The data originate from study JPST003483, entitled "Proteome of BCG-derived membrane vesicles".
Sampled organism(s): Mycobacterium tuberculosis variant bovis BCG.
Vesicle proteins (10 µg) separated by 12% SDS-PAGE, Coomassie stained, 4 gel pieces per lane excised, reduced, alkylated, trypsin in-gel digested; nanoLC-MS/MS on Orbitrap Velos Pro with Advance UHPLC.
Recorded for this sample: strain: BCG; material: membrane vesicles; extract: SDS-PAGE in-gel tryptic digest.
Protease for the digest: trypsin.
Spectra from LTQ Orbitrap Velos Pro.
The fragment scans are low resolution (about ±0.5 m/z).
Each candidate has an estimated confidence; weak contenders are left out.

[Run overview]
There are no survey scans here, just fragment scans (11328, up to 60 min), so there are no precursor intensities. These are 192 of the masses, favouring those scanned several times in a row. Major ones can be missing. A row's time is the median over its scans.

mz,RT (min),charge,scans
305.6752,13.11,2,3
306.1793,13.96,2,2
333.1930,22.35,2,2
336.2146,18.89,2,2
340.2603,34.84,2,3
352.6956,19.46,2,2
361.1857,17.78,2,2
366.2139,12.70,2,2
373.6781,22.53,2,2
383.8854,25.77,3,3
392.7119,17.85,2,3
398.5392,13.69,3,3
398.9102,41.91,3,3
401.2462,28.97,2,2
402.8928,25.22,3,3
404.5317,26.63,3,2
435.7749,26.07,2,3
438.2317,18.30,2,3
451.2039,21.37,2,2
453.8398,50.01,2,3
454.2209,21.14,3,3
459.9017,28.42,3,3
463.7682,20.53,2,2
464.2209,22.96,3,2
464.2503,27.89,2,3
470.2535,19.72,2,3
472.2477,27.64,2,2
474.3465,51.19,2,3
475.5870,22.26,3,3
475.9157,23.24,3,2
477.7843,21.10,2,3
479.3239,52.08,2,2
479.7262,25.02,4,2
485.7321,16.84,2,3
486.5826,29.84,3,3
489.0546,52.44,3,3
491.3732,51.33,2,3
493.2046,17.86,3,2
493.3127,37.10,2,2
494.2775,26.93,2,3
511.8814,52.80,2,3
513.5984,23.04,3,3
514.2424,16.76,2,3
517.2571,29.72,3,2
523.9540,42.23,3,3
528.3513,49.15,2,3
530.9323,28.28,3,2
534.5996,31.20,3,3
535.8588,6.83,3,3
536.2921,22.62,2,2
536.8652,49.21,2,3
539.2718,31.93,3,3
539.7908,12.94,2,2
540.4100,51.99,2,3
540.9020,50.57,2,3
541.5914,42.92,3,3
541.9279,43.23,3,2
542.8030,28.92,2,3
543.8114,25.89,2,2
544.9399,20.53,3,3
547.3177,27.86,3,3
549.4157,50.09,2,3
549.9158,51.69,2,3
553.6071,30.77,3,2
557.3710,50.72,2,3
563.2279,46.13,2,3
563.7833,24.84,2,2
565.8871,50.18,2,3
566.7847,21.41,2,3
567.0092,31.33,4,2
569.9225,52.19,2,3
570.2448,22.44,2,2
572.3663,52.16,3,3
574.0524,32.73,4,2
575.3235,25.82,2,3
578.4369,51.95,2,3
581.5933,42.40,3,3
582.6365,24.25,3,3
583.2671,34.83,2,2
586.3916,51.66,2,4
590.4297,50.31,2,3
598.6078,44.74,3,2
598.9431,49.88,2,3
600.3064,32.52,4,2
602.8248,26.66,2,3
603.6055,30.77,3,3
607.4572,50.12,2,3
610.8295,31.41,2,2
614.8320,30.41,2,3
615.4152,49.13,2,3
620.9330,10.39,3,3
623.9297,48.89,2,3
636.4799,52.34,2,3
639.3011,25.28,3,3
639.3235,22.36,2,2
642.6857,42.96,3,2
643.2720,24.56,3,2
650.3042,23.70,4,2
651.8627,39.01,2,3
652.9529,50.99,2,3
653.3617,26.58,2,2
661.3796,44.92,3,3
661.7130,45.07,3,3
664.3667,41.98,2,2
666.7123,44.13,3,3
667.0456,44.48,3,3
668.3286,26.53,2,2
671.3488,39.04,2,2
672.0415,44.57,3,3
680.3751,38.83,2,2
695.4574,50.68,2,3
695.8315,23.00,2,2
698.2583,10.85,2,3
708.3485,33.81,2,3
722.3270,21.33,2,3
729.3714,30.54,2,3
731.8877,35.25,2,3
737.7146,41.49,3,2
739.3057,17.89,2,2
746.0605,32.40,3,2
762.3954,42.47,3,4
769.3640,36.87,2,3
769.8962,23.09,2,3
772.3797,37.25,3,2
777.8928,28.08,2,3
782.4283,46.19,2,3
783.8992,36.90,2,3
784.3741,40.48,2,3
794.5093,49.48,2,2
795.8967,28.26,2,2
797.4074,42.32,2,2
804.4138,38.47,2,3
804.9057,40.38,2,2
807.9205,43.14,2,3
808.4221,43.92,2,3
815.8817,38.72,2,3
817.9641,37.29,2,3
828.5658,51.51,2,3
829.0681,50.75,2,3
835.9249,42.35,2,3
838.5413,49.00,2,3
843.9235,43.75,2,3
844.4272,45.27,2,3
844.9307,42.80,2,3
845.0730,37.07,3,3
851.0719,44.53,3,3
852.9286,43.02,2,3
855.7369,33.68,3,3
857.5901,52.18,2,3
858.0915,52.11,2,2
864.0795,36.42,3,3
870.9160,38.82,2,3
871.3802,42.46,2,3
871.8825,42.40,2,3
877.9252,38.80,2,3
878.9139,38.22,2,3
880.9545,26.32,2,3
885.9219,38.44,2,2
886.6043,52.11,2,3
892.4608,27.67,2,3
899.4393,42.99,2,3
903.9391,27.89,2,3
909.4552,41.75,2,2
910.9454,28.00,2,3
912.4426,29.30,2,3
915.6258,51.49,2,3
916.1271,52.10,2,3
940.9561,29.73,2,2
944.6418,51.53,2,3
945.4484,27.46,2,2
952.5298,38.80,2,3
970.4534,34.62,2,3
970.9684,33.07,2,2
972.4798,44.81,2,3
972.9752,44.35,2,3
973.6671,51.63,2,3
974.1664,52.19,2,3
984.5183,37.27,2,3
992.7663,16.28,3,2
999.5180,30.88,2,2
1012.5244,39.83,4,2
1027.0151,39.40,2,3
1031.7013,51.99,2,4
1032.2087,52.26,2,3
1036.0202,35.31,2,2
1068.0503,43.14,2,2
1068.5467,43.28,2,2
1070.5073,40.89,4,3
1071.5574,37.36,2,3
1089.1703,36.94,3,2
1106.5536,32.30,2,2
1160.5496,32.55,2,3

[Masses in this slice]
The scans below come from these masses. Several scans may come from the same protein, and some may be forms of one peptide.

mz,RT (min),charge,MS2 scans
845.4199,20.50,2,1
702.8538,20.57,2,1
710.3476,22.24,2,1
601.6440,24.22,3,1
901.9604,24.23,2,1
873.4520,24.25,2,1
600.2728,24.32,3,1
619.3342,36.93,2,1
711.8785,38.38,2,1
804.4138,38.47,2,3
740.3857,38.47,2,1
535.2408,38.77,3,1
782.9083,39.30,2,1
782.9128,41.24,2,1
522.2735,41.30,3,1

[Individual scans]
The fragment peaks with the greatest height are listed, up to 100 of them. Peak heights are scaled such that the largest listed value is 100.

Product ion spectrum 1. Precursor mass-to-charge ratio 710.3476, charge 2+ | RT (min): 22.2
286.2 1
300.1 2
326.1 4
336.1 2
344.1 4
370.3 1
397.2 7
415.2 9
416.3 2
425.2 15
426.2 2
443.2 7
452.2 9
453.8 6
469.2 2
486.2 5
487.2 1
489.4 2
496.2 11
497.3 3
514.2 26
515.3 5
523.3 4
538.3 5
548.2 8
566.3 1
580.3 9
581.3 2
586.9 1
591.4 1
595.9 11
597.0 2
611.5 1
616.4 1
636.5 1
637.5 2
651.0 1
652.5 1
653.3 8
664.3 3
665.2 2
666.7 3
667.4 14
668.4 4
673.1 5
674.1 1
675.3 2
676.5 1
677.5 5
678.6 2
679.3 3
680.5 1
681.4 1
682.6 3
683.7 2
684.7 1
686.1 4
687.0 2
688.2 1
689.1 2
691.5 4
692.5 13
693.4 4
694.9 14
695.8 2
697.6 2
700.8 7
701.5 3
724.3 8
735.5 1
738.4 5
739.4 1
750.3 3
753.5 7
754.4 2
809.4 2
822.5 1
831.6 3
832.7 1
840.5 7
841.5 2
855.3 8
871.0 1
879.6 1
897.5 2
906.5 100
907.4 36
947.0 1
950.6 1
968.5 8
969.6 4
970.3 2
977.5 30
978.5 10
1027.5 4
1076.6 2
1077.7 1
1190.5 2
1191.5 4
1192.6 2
Peak identities: b3-H2O 326.1, b3 344.1, a4 415.2, b4-H2O 425.2, b4-H2O iso1 426.2, b4 443.2, y5 452.2, y11^2 453.8, a5 486.2, b5-H2O 496.2, b5 514.2, b5 iso1 515.3, y6 523.3, y7 580.3, y7 iso1 581.3, b7-H2O 664.3, b7-H2O iso1 665.2, y8 667.4, y8 iso1 668.4, y9 738.4, y9 iso1 739.4, b8 753.5, b8 iso1 754.4, y10 809.4, b9 840.5, b9 iso1 841.5, b10 897.5, y11 906.5, y11 iso1 907.4, b11 968.5, b11 iso1 969.6, y12 977.5, y12 iso1 978.5, y14 1191.5, y14 iso1 1192.6
Top candidate: EVDVAPAASGAPHAAG - confident, 99%

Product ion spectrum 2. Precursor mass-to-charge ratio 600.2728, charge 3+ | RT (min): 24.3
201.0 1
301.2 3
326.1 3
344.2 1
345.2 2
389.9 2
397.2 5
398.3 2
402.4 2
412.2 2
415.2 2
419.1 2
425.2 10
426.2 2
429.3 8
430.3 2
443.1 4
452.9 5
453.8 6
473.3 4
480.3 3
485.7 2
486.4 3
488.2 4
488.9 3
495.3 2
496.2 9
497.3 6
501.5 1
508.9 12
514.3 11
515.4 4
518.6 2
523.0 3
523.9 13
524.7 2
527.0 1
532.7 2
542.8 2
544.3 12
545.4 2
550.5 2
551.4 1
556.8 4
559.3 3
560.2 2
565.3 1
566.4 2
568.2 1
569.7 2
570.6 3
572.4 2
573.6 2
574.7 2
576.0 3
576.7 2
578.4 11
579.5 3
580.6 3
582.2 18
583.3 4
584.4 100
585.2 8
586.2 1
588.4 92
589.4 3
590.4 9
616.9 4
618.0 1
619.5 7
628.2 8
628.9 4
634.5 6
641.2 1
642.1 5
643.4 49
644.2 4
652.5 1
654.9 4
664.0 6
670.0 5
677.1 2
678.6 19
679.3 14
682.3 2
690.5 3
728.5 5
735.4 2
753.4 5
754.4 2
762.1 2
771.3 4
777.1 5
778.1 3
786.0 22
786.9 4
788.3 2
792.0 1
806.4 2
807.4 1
Peak identities: nothing assigned
Top candidate: none found

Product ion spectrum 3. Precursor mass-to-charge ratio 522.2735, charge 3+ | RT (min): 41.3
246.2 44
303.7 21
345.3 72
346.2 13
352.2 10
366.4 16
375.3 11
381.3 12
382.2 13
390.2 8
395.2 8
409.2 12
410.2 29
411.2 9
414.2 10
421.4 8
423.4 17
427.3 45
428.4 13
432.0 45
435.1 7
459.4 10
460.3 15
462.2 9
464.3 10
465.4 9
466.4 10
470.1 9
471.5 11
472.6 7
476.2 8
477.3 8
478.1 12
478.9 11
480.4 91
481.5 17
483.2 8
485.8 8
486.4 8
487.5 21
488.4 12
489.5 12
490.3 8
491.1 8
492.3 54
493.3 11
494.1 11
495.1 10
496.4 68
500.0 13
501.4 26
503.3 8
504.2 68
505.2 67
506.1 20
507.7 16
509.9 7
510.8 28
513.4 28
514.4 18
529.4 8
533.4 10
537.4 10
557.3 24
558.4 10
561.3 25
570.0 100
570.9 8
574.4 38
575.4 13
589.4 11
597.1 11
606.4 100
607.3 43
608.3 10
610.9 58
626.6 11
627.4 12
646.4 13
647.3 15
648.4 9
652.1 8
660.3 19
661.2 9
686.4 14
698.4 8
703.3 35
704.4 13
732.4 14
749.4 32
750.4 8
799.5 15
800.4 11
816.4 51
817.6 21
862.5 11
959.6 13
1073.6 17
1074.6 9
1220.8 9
Peak identities: y2 246.2, y3 345.3, b7^2 352.2, b5-NH3 410.2, b5-NH3 iso1 411.2, b5 427.3, b5 iso1 428.4, y7^2 432.0, b9^2 480.4, y4 492.3, y4 iso1 493.3, y8^2 496.4, b10^2 537.4, b6-NH3 557.3, b6-NH3 iso1 558.4, y9^2 570.0, b6 574.4, b6 iso1 575.4, y5 606.4, y5 iso1 607.3, b11^2 610.9, y10^2 626.6, b12^2 660.3, b7 703.3, b7 iso1 704.4, y6-NH3 732.4, y6 749.4, y6 iso1 750.4, b8 816.4, b8 iso1 817.6, y7 862.5, b10 1073.6, b10 iso1 1074.6
Top candidate: AGANLFELE[Methyl]NFVAR - probable, 90%

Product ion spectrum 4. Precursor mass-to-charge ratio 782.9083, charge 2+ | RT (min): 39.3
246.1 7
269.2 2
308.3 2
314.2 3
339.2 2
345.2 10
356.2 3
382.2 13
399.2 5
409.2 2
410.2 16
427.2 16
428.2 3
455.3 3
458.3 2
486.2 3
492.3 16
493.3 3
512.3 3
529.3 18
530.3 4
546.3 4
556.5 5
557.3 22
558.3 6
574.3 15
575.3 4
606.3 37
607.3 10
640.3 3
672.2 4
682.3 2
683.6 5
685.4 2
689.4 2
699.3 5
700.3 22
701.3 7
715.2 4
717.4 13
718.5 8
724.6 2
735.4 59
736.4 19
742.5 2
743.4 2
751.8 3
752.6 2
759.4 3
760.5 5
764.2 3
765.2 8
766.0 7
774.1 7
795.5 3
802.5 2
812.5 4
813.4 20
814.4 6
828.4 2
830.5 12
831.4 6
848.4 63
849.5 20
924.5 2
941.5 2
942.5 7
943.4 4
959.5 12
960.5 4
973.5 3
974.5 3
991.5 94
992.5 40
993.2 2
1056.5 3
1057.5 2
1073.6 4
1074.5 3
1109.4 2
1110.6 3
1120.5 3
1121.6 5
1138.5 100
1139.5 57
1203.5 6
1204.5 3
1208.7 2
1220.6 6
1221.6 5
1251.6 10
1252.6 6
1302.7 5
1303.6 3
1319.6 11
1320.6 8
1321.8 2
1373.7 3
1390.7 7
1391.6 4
The same neutral mass as scan 3, in a different charge state, but 2 min earlier. A modification may sit on another residue here, which would move the fragments between the two sites. Shared peaks include that scan's b5, b6, b10, y2, y3, y4 and y5.
Peak identities: y2 246.1, b4 314.2, y3 345.2, a5 399.2, b5-H2O 409.2, b5-NH3 410.2, b5 427.2, b5 iso1 428.2, y4 492.3, y4 iso1 493.3, a6 546.3, b6-NH3 557.3, b6-NH3 iso1 558.3, b6 574.3, b6 iso1 575.3, y5 606.3, y5 iso1 607.3, b7-H2O 699.3, b7-NH3 700.3, b7-NH3 iso1 701.3, b7 717.4, y6 735.4, y6 iso1 736.4, b8-H2O 812.5, b8-NH3 813.4, b8-NH3 iso1 814.4, b8 830.5, y7 848.4, y7 iso1 849.5, b9-H2O 941.5, b9-NH3 942.5, b9-NH3 iso1 943.4, b9 959.5, b9 iso1 960.5, y8-H2O 973.5, y8 991.5, y8 iso1 992.5, b10-NH3 1056.5, b10-NH3 iso1 1057.5, b10 1073.6, b10 iso1 1074.5, y9-H2O 1120.5, y9-NH3 1121.6, y9 1138.5, y9 iso1 1139.5, b11-NH3 1203.5, b11-NH3 iso1 1204.5, b11 1220.6, b11 iso1 1221.6, y10 1251.6, y10 iso1 1252.6, b12-NH3 1302.7, b12-NH3 iso1 1303.6, b12 1319.6, b12 iso1 1320.6, b13-NH3 1373.7, b13 1390.7, b13 iso1 1391.6
Top candidate: AGANLFE[Methyl]LENFVAR - probable, 90%

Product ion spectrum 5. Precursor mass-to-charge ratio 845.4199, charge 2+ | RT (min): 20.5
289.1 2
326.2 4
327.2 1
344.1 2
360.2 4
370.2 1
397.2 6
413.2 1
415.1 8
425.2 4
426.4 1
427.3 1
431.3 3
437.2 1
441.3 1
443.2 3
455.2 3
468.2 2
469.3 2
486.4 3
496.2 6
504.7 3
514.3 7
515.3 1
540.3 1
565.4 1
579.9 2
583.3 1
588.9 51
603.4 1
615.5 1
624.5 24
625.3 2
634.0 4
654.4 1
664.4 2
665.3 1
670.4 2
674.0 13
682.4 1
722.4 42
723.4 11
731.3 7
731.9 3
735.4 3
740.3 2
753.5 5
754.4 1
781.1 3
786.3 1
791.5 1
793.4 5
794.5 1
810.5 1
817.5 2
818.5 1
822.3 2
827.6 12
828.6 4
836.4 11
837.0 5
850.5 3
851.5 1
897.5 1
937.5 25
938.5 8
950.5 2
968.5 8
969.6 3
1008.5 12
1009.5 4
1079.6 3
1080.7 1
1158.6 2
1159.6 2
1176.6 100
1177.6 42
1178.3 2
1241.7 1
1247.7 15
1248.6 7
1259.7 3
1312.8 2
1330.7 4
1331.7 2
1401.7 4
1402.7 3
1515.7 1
Against scan 1, the neutral mass is about 270.14 Da heavier. The peaks in common include scan 1's b3, b4, b5, b8 and b11. Moved by the same mass: that scan's y5 to 722.4 (y7 here), y6 to 793.4 (y8 here), y7 to 850.5 (y9 here), y8 to 937.5 (y10 here), y9 to 1008.5 (y11 here).
Peak identities: b3-H2O 326.2, b3 344.1, y4 360.2, b4-H2O 425.2, b4-H2O iso1 426.4, y5 431.3, b4 443.2, y10^2 469.3, a5 486.4, b5-H2O 496.2, y11^2 504.7, b5 514.3, b5 iso1 515.3, y13^2 588.9, y14^2 624.5, y6 625.3, b7-H2O 664.4, b7-H2O iso1 665.3, y15^2 674.0, y7 722.4, y7 iso1 723.4, y16^2 731.3, b8-H2O 735.4, b8 753.5, b8 iso1 754.4, y17^2 781.1, y8 793.4, y8 iso1 794.5, parent-H2O^2 836.4, y9 850.5, y9 iso1 851.5, y10 937.5, y10 iso1 938.5, b11-H2O 950.5, b11 968.5, b11 iso1 969.6, y11 1008.5, y11 iso1 1009.5, y12 1079.6, y12 iso1 1080.7, y13 1176.6, y13 iso1 1177.6, y14 1247.7, y14 iso1 1248.6, b13 1259.7, b14 1330.7, b14 iso1 1331.7, b15 1401.7, b15 iso1 1402.7
Top candidate: EVDVAPAASGAPH[Carbamidomethyl]AAGGR - probable, 90%

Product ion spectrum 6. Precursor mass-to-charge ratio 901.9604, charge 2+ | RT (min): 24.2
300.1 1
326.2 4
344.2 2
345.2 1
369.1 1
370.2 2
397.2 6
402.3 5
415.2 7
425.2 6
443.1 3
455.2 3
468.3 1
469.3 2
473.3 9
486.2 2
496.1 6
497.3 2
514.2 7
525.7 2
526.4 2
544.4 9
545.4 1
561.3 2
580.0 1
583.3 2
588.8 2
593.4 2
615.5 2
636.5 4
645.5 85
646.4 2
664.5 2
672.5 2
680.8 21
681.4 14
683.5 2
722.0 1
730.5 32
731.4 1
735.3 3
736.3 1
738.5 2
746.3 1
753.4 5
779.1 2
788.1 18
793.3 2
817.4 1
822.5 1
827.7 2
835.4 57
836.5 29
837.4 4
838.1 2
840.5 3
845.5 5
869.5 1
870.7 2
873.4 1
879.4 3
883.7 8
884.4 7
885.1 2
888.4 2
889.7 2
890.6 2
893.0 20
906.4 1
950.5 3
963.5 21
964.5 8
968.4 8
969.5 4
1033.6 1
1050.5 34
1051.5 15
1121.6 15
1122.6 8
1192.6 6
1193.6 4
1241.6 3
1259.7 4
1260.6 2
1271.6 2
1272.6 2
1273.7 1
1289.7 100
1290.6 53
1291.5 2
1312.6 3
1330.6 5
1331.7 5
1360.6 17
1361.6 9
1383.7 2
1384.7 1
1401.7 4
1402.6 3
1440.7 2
Compared with scan 5, this peptide measures about 113.08 Da heavier. The peaks in common include scan 5's b3, b4, b5, b8, b11, b13, b14 and b15. Moved by the same mass: that scan's y4 to 473.3 (y5 here), y5 to 544.4 (y6 here), y7 to 835.4 (y8 here), y9 to 963.5 (y10 here), y10 to 1050.5 (y11 here).
Peak identities: b3-H2O 326.2, b3 344.2, y4 402.3, a4 415.2, b4-H2O 425.2, b4 443.1, y5-H2O 455.2, y5 473.3, a5 486.2, b5-H2O 496.1, b5-H2O iso1 497.3, b5 514.2, y6 544.4, y6 iso1 545.4, y12^2 561.3, a6 583.3, y14^2 645.5, y15^2 680.8, y16^2 730.5, b8-H2O 735.3, b8-H2O iso1 736.3, b8 753.4, y17^2 788.1, y8 835.4, y8 iso1 836.5, b9 840.5, b10-H2O 879.4, parent-H2O^2 893.0, b11-H2O 950.5, y10 963.5, y10 iso1 964.5, b11 968.4, b11 iso1 969.5, y11 1050.5, y11 iso1 1051.5, y12 1121.6, y12 iso1 1122.6, y13 1192.6, y13 iso1 1193.6, b13-H2O 1241.6, b13 1259.7, b13 iso1 1260.6, y14-NH3 1272.6, y14-NH3 iso1 1273.7, y14 1289.7, y14 iso1 1290.6, b14-H2O 1312.6, b14 1330.6, b14 iso1 1331.7, y15 1360.6, y15 iso1 1361.6, b15-H2O 1383.7, b15-H2O iso1 1384.7, b15 1401.7, b15 iso1 1402.6
Top candidate: EVDVAPAASGAPH[Carbamidomethyl]AAGGRL - likely, 70%

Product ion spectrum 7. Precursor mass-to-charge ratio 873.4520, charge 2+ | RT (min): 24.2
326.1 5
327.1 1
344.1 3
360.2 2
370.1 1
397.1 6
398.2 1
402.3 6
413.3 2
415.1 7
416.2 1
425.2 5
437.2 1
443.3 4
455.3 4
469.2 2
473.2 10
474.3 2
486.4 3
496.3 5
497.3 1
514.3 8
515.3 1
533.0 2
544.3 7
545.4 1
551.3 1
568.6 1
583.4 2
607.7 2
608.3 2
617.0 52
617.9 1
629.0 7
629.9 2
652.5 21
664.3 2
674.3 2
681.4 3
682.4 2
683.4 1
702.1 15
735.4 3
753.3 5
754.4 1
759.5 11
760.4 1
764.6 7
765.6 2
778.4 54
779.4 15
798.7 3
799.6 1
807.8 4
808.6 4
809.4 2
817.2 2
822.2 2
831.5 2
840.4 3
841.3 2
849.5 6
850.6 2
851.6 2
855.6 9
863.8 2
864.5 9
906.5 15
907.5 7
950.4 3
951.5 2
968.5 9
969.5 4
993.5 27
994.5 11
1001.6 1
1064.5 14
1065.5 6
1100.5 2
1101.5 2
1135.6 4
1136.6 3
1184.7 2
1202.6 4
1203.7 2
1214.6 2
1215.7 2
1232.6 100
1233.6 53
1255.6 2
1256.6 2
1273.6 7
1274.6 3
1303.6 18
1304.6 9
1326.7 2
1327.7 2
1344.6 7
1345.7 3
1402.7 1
Against scan 5, this peptide measures about 56.06 Da heavier. Recurring here: that scan's b3, b4, b5, b8 and b11. Shifted by that mass: that scan's y6 to 681.4 (y7 here), y7 to 778.4 (y8 here), y8 to 849.5 (y9 here), y9 to 906.5 (y10 here), y10 to 993.5 (y11 here).
Peak identities: b3-H2O 326.1, b3 344.1, y4 402.3, a4 415.1, b4-H2O 425.2, b4 443.3, y5-H2O 455.3, y5 473.2, y5 iso1 474.3, a5 486.4, b5-H2O 496.3, b5-H2O iso1 497.3, b5 514.3, b5 iso1 515.3, y6 544.3, y6 iso1 545.4, y14^2 617.0, y15^2 652.5, y7 681.4, y16^2 702.1, b8-H2O 735.4, b8 753.3, b8 iso1 754.4, y17^2 759.5, y8 778.4, y8 iso1 779.4, b9 840.4, b9 iso1 841.3, y9 849.5, y9 iso1 850.6, parent-H2O^2 864.5, y10 906.5, y10 iso1 907.5, b11-H2O 950.4, b11-H2O iso1 951.5, b11 968.5, b11 iso1 969.5, y11 993.5, y11 iso1 994.5, y12 1064.5, b12 1065.5, y13 1135.6, y13 iso1 1136.6, b13-H2O 1184.7, b13 1202.6, b13 iso1 1203.7, y14-H2O 1214.6, y14-H2O iso1 1215.7, y14 1232.6, y14 iso1 1233.6, b14-H2O 1255.6, b14-H2O iso1 1256.6, b14 1273.6, b14 iso1 1274.6, y15 1303.6, y15 iso1 1304.6, b15 1344.6, b15 iso1 1345.7
Top candidate: EVDVAPAASGAPHAAGGRL - confident, 99%

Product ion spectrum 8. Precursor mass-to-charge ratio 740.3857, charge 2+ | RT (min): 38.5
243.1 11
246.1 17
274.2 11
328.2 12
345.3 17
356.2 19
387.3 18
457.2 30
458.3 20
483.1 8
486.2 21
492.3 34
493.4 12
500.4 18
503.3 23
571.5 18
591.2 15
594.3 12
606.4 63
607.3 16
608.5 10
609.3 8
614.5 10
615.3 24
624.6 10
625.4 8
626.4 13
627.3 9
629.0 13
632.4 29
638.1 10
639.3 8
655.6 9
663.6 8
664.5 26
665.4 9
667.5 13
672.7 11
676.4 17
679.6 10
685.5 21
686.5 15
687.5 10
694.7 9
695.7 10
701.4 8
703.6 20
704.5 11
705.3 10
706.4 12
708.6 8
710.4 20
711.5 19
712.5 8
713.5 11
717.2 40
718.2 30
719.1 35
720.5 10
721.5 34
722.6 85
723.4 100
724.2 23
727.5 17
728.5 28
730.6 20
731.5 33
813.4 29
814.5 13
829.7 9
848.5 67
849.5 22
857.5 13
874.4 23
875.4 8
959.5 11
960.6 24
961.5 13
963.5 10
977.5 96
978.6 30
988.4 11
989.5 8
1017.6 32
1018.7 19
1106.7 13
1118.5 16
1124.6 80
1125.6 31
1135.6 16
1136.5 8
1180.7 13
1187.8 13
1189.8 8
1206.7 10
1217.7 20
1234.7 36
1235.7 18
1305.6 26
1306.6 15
Against scan 3, the neutral mass is about 85.04 Da lighter. The peaks in common include scan 3's y2, y3, y4 and y5. Shifted by that mass: scan 3's b10 to 988.4 (b9 here).
Peak identities: b3 243.1, y2 246.1, a4 or y3-NH3 328.2, y3 345.3, b4 356.2, b5-NH3 486.2, y4 492.3, y4 iso1 493.4, b5 503.3, y5 606.4, y5 iso1 607.3, b6-NH3 615.3, b6 632.4, y11^2 676.4, parent-H2O^2 731.5, y7 848.5, y7 iso1 849.5, b8-NH3 857.5, b8 874.4, b8 iso1 875.4, y8-H2O 959.5, y8 977.5, y8 iso1 978.6, b9 988.4, b9 iso1 989.5, y9 1124.6, y9 iso1 1125.6, b10 1135.6, b10 iso1 1136.5, b11 1234.7, b11 iso1 1235.7, b12 1305.6, b12 iso1 1306.6
Top candidate: GANLFELENFVAR - confident, 99%

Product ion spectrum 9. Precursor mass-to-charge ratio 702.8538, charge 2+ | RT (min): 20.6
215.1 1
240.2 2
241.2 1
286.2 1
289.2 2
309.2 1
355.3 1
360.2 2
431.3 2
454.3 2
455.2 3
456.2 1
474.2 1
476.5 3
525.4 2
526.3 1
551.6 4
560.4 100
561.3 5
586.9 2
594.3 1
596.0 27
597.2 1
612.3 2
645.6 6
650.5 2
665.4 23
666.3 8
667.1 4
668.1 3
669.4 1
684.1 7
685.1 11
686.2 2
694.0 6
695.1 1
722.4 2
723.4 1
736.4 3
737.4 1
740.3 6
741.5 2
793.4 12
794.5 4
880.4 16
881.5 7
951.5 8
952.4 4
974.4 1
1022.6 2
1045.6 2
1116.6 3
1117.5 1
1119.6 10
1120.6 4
Peak identities: y3 289.2, b5 454.3, b6 525.4, y13^2 560.4, y14-H2O^2 586.9, y14^2 596.0, b7 612.3, y7 665.4, y7 iso1 666.3, parent-H2O^2 694.0, y8 736.4, y8 iso1 737.4, b9 740.3, b9 iso1 741.5, y9 793.4, y9 iso1 794.5, y10 880.4, y10 iso1 881.5, y11 951.5, y11 iso1 952.4, b11 974.4, b13 1116.6, b13 iso1 1117.5, y13 1119.6, y13 iso1 1120.6
Top candidate: DVAPAASGAPHAAGGR - confident, 99%

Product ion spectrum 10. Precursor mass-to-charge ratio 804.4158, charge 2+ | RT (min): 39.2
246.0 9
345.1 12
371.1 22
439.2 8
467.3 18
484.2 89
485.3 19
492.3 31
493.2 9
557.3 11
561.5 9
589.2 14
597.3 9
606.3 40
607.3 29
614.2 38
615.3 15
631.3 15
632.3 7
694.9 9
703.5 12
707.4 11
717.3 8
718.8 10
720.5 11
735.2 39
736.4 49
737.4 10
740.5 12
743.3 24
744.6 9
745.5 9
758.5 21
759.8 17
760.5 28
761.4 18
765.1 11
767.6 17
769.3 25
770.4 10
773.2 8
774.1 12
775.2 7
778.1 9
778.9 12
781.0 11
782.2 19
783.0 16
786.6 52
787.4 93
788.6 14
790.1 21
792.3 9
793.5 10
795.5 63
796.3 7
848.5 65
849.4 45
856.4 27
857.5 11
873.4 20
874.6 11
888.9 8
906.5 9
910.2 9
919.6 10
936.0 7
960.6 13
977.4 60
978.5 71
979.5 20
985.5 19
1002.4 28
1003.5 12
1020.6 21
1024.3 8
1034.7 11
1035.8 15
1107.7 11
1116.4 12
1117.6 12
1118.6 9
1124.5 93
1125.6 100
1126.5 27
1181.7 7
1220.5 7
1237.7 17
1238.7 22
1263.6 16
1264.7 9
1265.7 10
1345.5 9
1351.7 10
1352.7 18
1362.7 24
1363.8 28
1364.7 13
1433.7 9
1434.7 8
Against scan 4, the neutral mass is about 43.01 Da heavier. The peaks in common include scan 4's y2, y3, y4, y5, y6 and y7. Shifted by that mass: that scan's b8 to 873.4, b9 to 1002.4, b10 to 1116.4, b11 to 1263.6, b12 to 1362.7.
Peak identities: y2 246.0, y3 345.1, b4 371.1, b5 484.2, b5 iso1 485.3, y4 492.3, y4 iso1 493.2, y5 606.3, b6-NH3 614.2, b6-NH3 iso1 615.3, b6 631.3, b6 iso1 632.3, y6-H2O 717.3, y6 735.2, y13^2 740.5, b7-NH3 743.3, parent-H2O^2 795.5, y7 848.5, y7 iso1 849.4, b8-NH3 856.4, b8-NH3 iso1 857.5, b8 873.4, b8 iso1 874.6, y8 977.4, b9 1002.4, b9 iso1 1003.5, b10 1116.4, y9 1124.5, y10-NH3 1220.5, y10 1237.7, b11 1263.6, b11 iso1 1264.7, y11 1351.7, b12 1362.7, b13 1433.7, b13 iso1 1434.7
Top candidate: [Carbamidomethyl]-AGANLFELENFVAR - possible, 55%

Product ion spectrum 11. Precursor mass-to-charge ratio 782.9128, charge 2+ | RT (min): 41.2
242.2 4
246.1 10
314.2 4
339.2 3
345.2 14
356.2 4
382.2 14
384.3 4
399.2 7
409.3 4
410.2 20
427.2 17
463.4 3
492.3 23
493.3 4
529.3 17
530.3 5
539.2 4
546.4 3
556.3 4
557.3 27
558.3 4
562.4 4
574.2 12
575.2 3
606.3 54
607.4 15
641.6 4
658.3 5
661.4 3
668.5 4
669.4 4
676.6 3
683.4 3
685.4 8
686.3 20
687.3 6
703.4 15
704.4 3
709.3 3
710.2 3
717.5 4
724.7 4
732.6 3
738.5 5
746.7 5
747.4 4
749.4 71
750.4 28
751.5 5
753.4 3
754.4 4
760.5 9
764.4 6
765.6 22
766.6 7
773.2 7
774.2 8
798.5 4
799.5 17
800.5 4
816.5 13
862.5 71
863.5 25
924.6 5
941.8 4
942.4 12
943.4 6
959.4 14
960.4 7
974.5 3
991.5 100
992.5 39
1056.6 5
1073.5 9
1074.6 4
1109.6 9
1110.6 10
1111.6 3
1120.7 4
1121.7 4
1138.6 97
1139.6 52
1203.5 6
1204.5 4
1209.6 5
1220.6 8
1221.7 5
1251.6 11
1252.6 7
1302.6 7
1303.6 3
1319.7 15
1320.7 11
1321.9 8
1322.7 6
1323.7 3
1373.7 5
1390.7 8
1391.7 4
The same precursor as scan 4, but 2 min later. A modification may sit on another residue here, which would move the fragments between the two sites. The peaks in common include scan 4's b13, y2, y3, y4, y5, y8, y9 and y10.
Peak identities: y2 246.1, b4 314.2, y3 345.2, a5 399.2, b5-H2O 409.3, b5-NH3 410.2, b5 427.2, y4 492.3, y4 iso1 493.3, a6 546.4, b6-H2O 556.3, b6-NH3 557.3, b6-NH3 iso1 558.3, b6 574.2, b6 iso1 575.2, y5 606.3, y5 iso1 607.4, b7-H2O 685.4, b7-NH3 686.3, b7-NH3 iso1 687.3, b7 703.4, b7 iso1 704.4, y13^2 747.4, y6 749.4, y6 iso1 750.4, parent-H2O^2 774.2, b8-NH3 799.5, b8-NH3 iso1 800.5, b8 816.5, y7 862.5, y7 iso1 863.5, b9-NH3 942.4, b9-NH3 iso1 943.4, b9 959.4, b9 iso1 960.4, y8-NH3 974.5, y8 991.5, y8 iso1 992.5, b10-NH3 1056.6, b10 1073.5, b10 iso1 1074.6, y9 1138.6, y9 iso1 1139.6, b11-NH3 1203.5, b11-NH3 iso1 1204.5, b11 1220.6, b11 iso1 1221.7, y10 1251.6, y10 iso1 1252.6, b12-NH3 1302.6, b12-NH3 iso1 1303.6, b12 1319.7, b12 iso1 1320.7, b13-NH3 1373.7, b13 1390.7, b13 iso1 1391.7
Top candidate: AGANLFELE[Methyl]NFVAR - probable, 90%

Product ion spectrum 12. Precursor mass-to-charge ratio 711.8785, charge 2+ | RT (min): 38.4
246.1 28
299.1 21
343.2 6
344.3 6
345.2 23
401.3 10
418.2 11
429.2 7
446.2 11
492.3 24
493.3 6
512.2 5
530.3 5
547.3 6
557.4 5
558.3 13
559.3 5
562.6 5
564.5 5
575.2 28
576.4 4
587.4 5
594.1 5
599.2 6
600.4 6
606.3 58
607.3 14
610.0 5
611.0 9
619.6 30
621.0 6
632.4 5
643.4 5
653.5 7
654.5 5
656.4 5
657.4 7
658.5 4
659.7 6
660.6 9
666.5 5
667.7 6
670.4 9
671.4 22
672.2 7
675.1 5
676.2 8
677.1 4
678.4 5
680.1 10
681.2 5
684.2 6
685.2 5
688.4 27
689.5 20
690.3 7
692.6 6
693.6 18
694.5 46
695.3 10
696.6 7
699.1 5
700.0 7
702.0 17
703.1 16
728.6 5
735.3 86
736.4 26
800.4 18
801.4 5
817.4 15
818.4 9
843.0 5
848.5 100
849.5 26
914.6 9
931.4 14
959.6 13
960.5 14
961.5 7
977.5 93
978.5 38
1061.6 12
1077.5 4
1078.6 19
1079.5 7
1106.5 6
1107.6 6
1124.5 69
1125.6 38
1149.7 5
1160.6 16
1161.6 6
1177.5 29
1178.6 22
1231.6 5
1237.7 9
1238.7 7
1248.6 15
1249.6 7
Against scan 8, this peptide measures about 57.01 Da lighter. Recurring here: that scan's y2, y3, y4, y5, y7, y8, y9 and y11^2. Shifted by that mass: that scan's b4 to 299.1 (b3 here), b5 to 446.2 (b4 here), b6 to 575.2 (b5 here), b8 to 817.4 (b7 here), b9 to 931.4 (b8 here).
Peak identities: y2 246.1, b3 299.1, y3 345.2, a4 418.2, b4-NH3 429.2, b4 446.2, y4 492.3, y4 iso1 493.3, a5 547.3, b5-H2O 557.4, b5-NH3 558.3, b5-NH3 iso1 559.3, b5 575.2, y5 606.3, y5 iso1 607.3, y10^2 619.6, b6-H2O 670.4, y11^2 676.2, b6 688.4, y6 735.3, y6 iso1 736.4, b7-NH3 800.4, b7-NH3 iso1 801.4, b7 817.4, b7 iso1 818.4, y7 848.5, y7 iso1 849.5, b8 931.4, y8-NH3 960.5, y8-NH3 iso1 961.5, y8 977.5, y8 iso1 978.5, b9 1078.6, b9 iso1 1079.5, y9-H2O 1106.5, y9-NH3 1107.6, y9 1124.5, y9 iso1 1125.6, b10-NH3 1160.6, b10-NH3 iso1 1161.6, b10 1177.5, b10 iso1 1178.6, b11-NH3 1231.6, y10 1237.7, y10 iso1 1238.7, b11 1248.6, b11 iso1 1249.6
Top candidate: ANLFELENFVAR - confident, 99%

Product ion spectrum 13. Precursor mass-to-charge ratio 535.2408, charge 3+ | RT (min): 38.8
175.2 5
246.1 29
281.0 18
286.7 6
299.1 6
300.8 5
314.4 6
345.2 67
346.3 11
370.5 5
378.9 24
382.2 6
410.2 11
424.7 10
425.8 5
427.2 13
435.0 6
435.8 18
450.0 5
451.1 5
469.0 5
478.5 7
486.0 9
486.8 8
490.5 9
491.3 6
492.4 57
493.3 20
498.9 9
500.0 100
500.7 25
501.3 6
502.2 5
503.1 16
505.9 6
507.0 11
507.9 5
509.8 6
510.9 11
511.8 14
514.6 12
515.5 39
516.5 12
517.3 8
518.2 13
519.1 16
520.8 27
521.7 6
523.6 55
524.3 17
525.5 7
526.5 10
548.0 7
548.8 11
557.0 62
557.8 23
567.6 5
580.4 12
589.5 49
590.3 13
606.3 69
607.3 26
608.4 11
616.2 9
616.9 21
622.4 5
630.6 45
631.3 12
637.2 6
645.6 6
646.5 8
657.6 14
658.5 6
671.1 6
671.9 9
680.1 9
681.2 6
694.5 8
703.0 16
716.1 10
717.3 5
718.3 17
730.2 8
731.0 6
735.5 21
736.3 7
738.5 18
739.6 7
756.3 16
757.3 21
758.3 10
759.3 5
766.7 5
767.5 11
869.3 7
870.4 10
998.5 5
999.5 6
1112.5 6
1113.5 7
Compared with scan 11, this peptide measures about 38.89 Da heavier. Shared peaks include that scan's b5, y2, y3, y4 and y5. Shifted by that mass: scan 11's b9 to 998.5, b10 to 1112.5.
Peak identities: y1 175.2, y2 246.1, y3 345.2, b7^2 378.9, b5-NH3 410.2, y7^2 424.7, b5 427.2, y4 492.4, y4 iso1 493.3, b9^2 500.0, y8^2 515.5, b10^2 557.0, y9^2 589.5, y5 606.3, y5 iso1 607.3, b11^2 630.6, b12^2 680.1, y11^2 703.0, y6-NH3 718.3, y6 735.5, y6 iso1 736.3, y12^2 738.5, b7 756.3, b8 869.3, b9 998.5, b10 1112.5
Top candidate: AGANLFELENFVAR + an iron(III) ion in place of three protons (+52.911 Da) (site open) - probable, 90%

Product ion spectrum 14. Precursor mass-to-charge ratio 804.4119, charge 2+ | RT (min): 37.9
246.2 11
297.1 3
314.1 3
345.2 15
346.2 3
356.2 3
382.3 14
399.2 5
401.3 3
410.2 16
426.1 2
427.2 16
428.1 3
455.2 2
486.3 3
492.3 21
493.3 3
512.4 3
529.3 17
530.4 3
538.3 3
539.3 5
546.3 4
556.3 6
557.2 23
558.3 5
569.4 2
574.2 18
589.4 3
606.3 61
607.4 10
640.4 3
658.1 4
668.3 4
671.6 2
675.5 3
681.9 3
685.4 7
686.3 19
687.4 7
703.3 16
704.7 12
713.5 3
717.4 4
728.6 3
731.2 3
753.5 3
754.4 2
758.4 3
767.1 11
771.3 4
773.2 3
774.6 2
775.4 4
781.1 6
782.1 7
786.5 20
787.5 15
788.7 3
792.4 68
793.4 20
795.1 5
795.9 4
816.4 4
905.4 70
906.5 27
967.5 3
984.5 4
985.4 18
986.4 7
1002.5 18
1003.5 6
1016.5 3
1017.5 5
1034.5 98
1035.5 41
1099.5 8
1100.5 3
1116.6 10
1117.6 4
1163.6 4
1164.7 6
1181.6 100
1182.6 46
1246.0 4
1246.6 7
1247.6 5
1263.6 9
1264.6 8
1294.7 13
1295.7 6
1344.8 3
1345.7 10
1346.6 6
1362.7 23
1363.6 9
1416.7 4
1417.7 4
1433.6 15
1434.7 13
Relative to scan 13, this peptide measures about 4.11 Da heavier. The peaks in common include scan 13's b5, y2, y3, y4 and y5. Moved by the same mass: that scan's b9 to 1002.5, b10 to 1116.6.
Peak identities: y2 246.2, b4-NH3 297.1, b4 314.1, y3 345.2, a5 399.2, b5-NH3 410.2, b5 427.2, b5 iso1 428.1, y4 492.3, y4 iso1 493.3, a6 546.3, b6-H2O 556.3, b6-NH3 557.2, b6-NH3 iso1 558.3, b6 574.2, y5-NH3 589.4, y5 606.3, y5 iso1 607.4, b7-NH3 686.3, b7-NH3 iso1 687.4, b7 703.3, y6-NH3 775.4, y6 792.4, y6 iso1 793.4, b8 816.4, y7 905.4, y7 iso1 906.5, b9-H2O 984.5, b9-NH3 985.4, b9-NH3 iso1 986.4, b9 1002.5, b9 iso1 1003.5, y8-H2O 1016.5, y8-NH3 1017.5, y8 1034.5, y8 iso1 1035.5, b10-NH3 1099.5, b10-NH3 iso1 1100.5, b10 1116.6, b10 iso1 1117.6, y9-H2O 1163.6, y9 1181.6, y9 iso1 1182.6, b11-NH3 1246.6, b11-NH3 iso1 1247.6, b11 1263.6, b11 iso1 1264.6, y10 1294.7, y10 iso1 1295.7, b12-NH3 1345.7, b12-NH3 iso1 1346.6, b12 1362.7, b12 iso1 1363.6, b13-NH3 1416.7, b13 1433.6, b13 iso1 1434.7
Top candidate: AGANLFELE[Carbamidomethyl]NFVAR - probable, 90%

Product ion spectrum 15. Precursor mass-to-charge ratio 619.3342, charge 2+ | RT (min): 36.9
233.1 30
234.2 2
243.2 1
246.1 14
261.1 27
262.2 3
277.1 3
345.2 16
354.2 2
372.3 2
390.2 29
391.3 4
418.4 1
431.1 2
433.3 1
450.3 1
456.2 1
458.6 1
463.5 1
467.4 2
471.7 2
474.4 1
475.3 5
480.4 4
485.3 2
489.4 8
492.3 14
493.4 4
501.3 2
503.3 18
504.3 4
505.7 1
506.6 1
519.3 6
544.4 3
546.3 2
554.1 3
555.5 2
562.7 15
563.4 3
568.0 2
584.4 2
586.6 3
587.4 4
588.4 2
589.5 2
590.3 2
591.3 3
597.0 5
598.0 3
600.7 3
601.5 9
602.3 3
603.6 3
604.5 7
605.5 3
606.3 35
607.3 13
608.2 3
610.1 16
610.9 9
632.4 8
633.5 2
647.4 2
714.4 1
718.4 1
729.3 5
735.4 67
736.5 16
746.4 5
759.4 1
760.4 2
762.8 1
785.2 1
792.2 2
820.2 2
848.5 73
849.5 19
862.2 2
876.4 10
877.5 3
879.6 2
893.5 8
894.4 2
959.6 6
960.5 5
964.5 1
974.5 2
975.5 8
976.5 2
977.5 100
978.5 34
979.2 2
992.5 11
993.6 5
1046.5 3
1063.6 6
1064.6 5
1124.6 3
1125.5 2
Against scan 12, the neutral mass is about 185.09 Da lighter. Shared peaks include scan 12's y2, y3, y4, y5, y6, y7, y8 and y9. Moved by the same mass: that scan's b4 to 261.1 (b2 here), b5 to 390.2 (b3 here), b6 to 503.3 (b4 here), b7 to 632.4 (b5 here), b8 to 746.4 (b6 here).
Peak identities: a2 233.1, y2 246.1, b2 261.1, y3 345.2, b3 390.2, b3 iso1 391.3, y8^2 489.4, y4 492.3, y4 iso1 493.4, b4 503.3, b4 iso1 504.3, y9^2 562.7, y5 606.3, y5 iso1 607.3, parent-H2O^2 610.1, b5 632.4, b5 iso1 633.5, b6-NH3 729.3, y6 735.4, y6 iso1 736.5, b6 746.4, y7 848.5, y7 iso1 849.5, b7-NH3 876.4, b7-NH3 iso1 877.5, b7 893.5, b7 iso1 894.4, b8-NH3 975.5, b8-NH3 iso1 976.5, y8 977.5, y8 iso1 978.5, b8 992.5, b8 iso1 993.6, b9-NH3 1046.5, b9 1063.6, y9 1124.6, y9 iso1 1125.5
Top candidate: LFELENFVAR - confident, 99%

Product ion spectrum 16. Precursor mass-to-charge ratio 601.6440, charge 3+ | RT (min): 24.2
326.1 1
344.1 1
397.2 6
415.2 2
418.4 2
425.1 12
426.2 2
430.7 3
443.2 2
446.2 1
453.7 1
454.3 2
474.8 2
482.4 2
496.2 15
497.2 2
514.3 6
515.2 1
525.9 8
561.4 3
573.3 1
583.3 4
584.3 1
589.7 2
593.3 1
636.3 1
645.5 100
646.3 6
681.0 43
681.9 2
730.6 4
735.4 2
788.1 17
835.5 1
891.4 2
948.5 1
Compared with scan 7, this peptide measures about 57.02 Da heavier. Shared peaks include that scan's b5. Moved by the same mass, divided by the ion's charge: scan 7's y14^2 to 645.5, y15^2 to 681.0, y16^2 to 730.6, y17^2 to 788.1.
Peak identities: b4-H2O 425.1, b4-H2O iso1 426.2, y14^3 430.7, y10^2 482.4, b5-H2O 496.2, b5-H2O iso1 497.2, b5 514.3, b5 iso1 515.2, y11^2 or y17^3 525.9, y12^2 561.4, a6 583.3, y14^2 645.5, y15^2 681.0, y16^2 730.6, y17^2 788.1
Top candidate: EVDVAPAASGAPH[Carbamidomethyl]AAGGRL - possible, 60%

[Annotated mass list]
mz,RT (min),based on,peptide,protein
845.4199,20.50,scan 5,EVDVAPAASGAPH[Carbamidomethyl]AAGGR,bfrB
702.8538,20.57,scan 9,DVAPAASGAPHAAGGR,bfrB
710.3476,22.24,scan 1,EVDVAPAASGAPHAAG,bfrB
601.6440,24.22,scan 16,EVDVAPAASGAPH[Carbamidomethyl]AAGGRL (uncertain),"bfrB, if the peptide is right"
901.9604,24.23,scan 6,EVDVAPAASGAPH[Carbamidomethyl]AAGGRL (uncertain),"bfrB, if the peptide is right"
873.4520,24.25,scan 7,EVDVAPAASGAPHAAGGRL,bfrB
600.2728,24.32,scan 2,unassigned,-
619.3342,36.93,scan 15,LFELENFVAR,bfrB
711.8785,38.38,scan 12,ANLFELENFVAR,bfrB
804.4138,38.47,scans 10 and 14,AGANLFELE[Carbamidomethyl]NFVAR,bfrB
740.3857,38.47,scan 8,GANLFELENFVAR,bfrB
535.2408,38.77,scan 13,AGANLFELENFVAR + an iron(III) ion in place of three protons (+52.911 Da) (site open),bfrB
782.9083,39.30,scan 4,AGANLFE[Methyl]LENFVAR,bfrB
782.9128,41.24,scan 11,AGANLFELE[Methyl]NFVAR,bfrB
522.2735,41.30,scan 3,AGANLFELE[Methyl]NFVAR,bfrB

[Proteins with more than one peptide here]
- Scans 1, 3, 4, 5, 7, 8, 9, 11, 12, 13, 14 and 15: 8 peptides of Bacterioferritin BfrB (bfrB, P9WNE5). These scans cover residues 149-181 of its 181 residues. Scans 6, 10 and 16 may belong here too.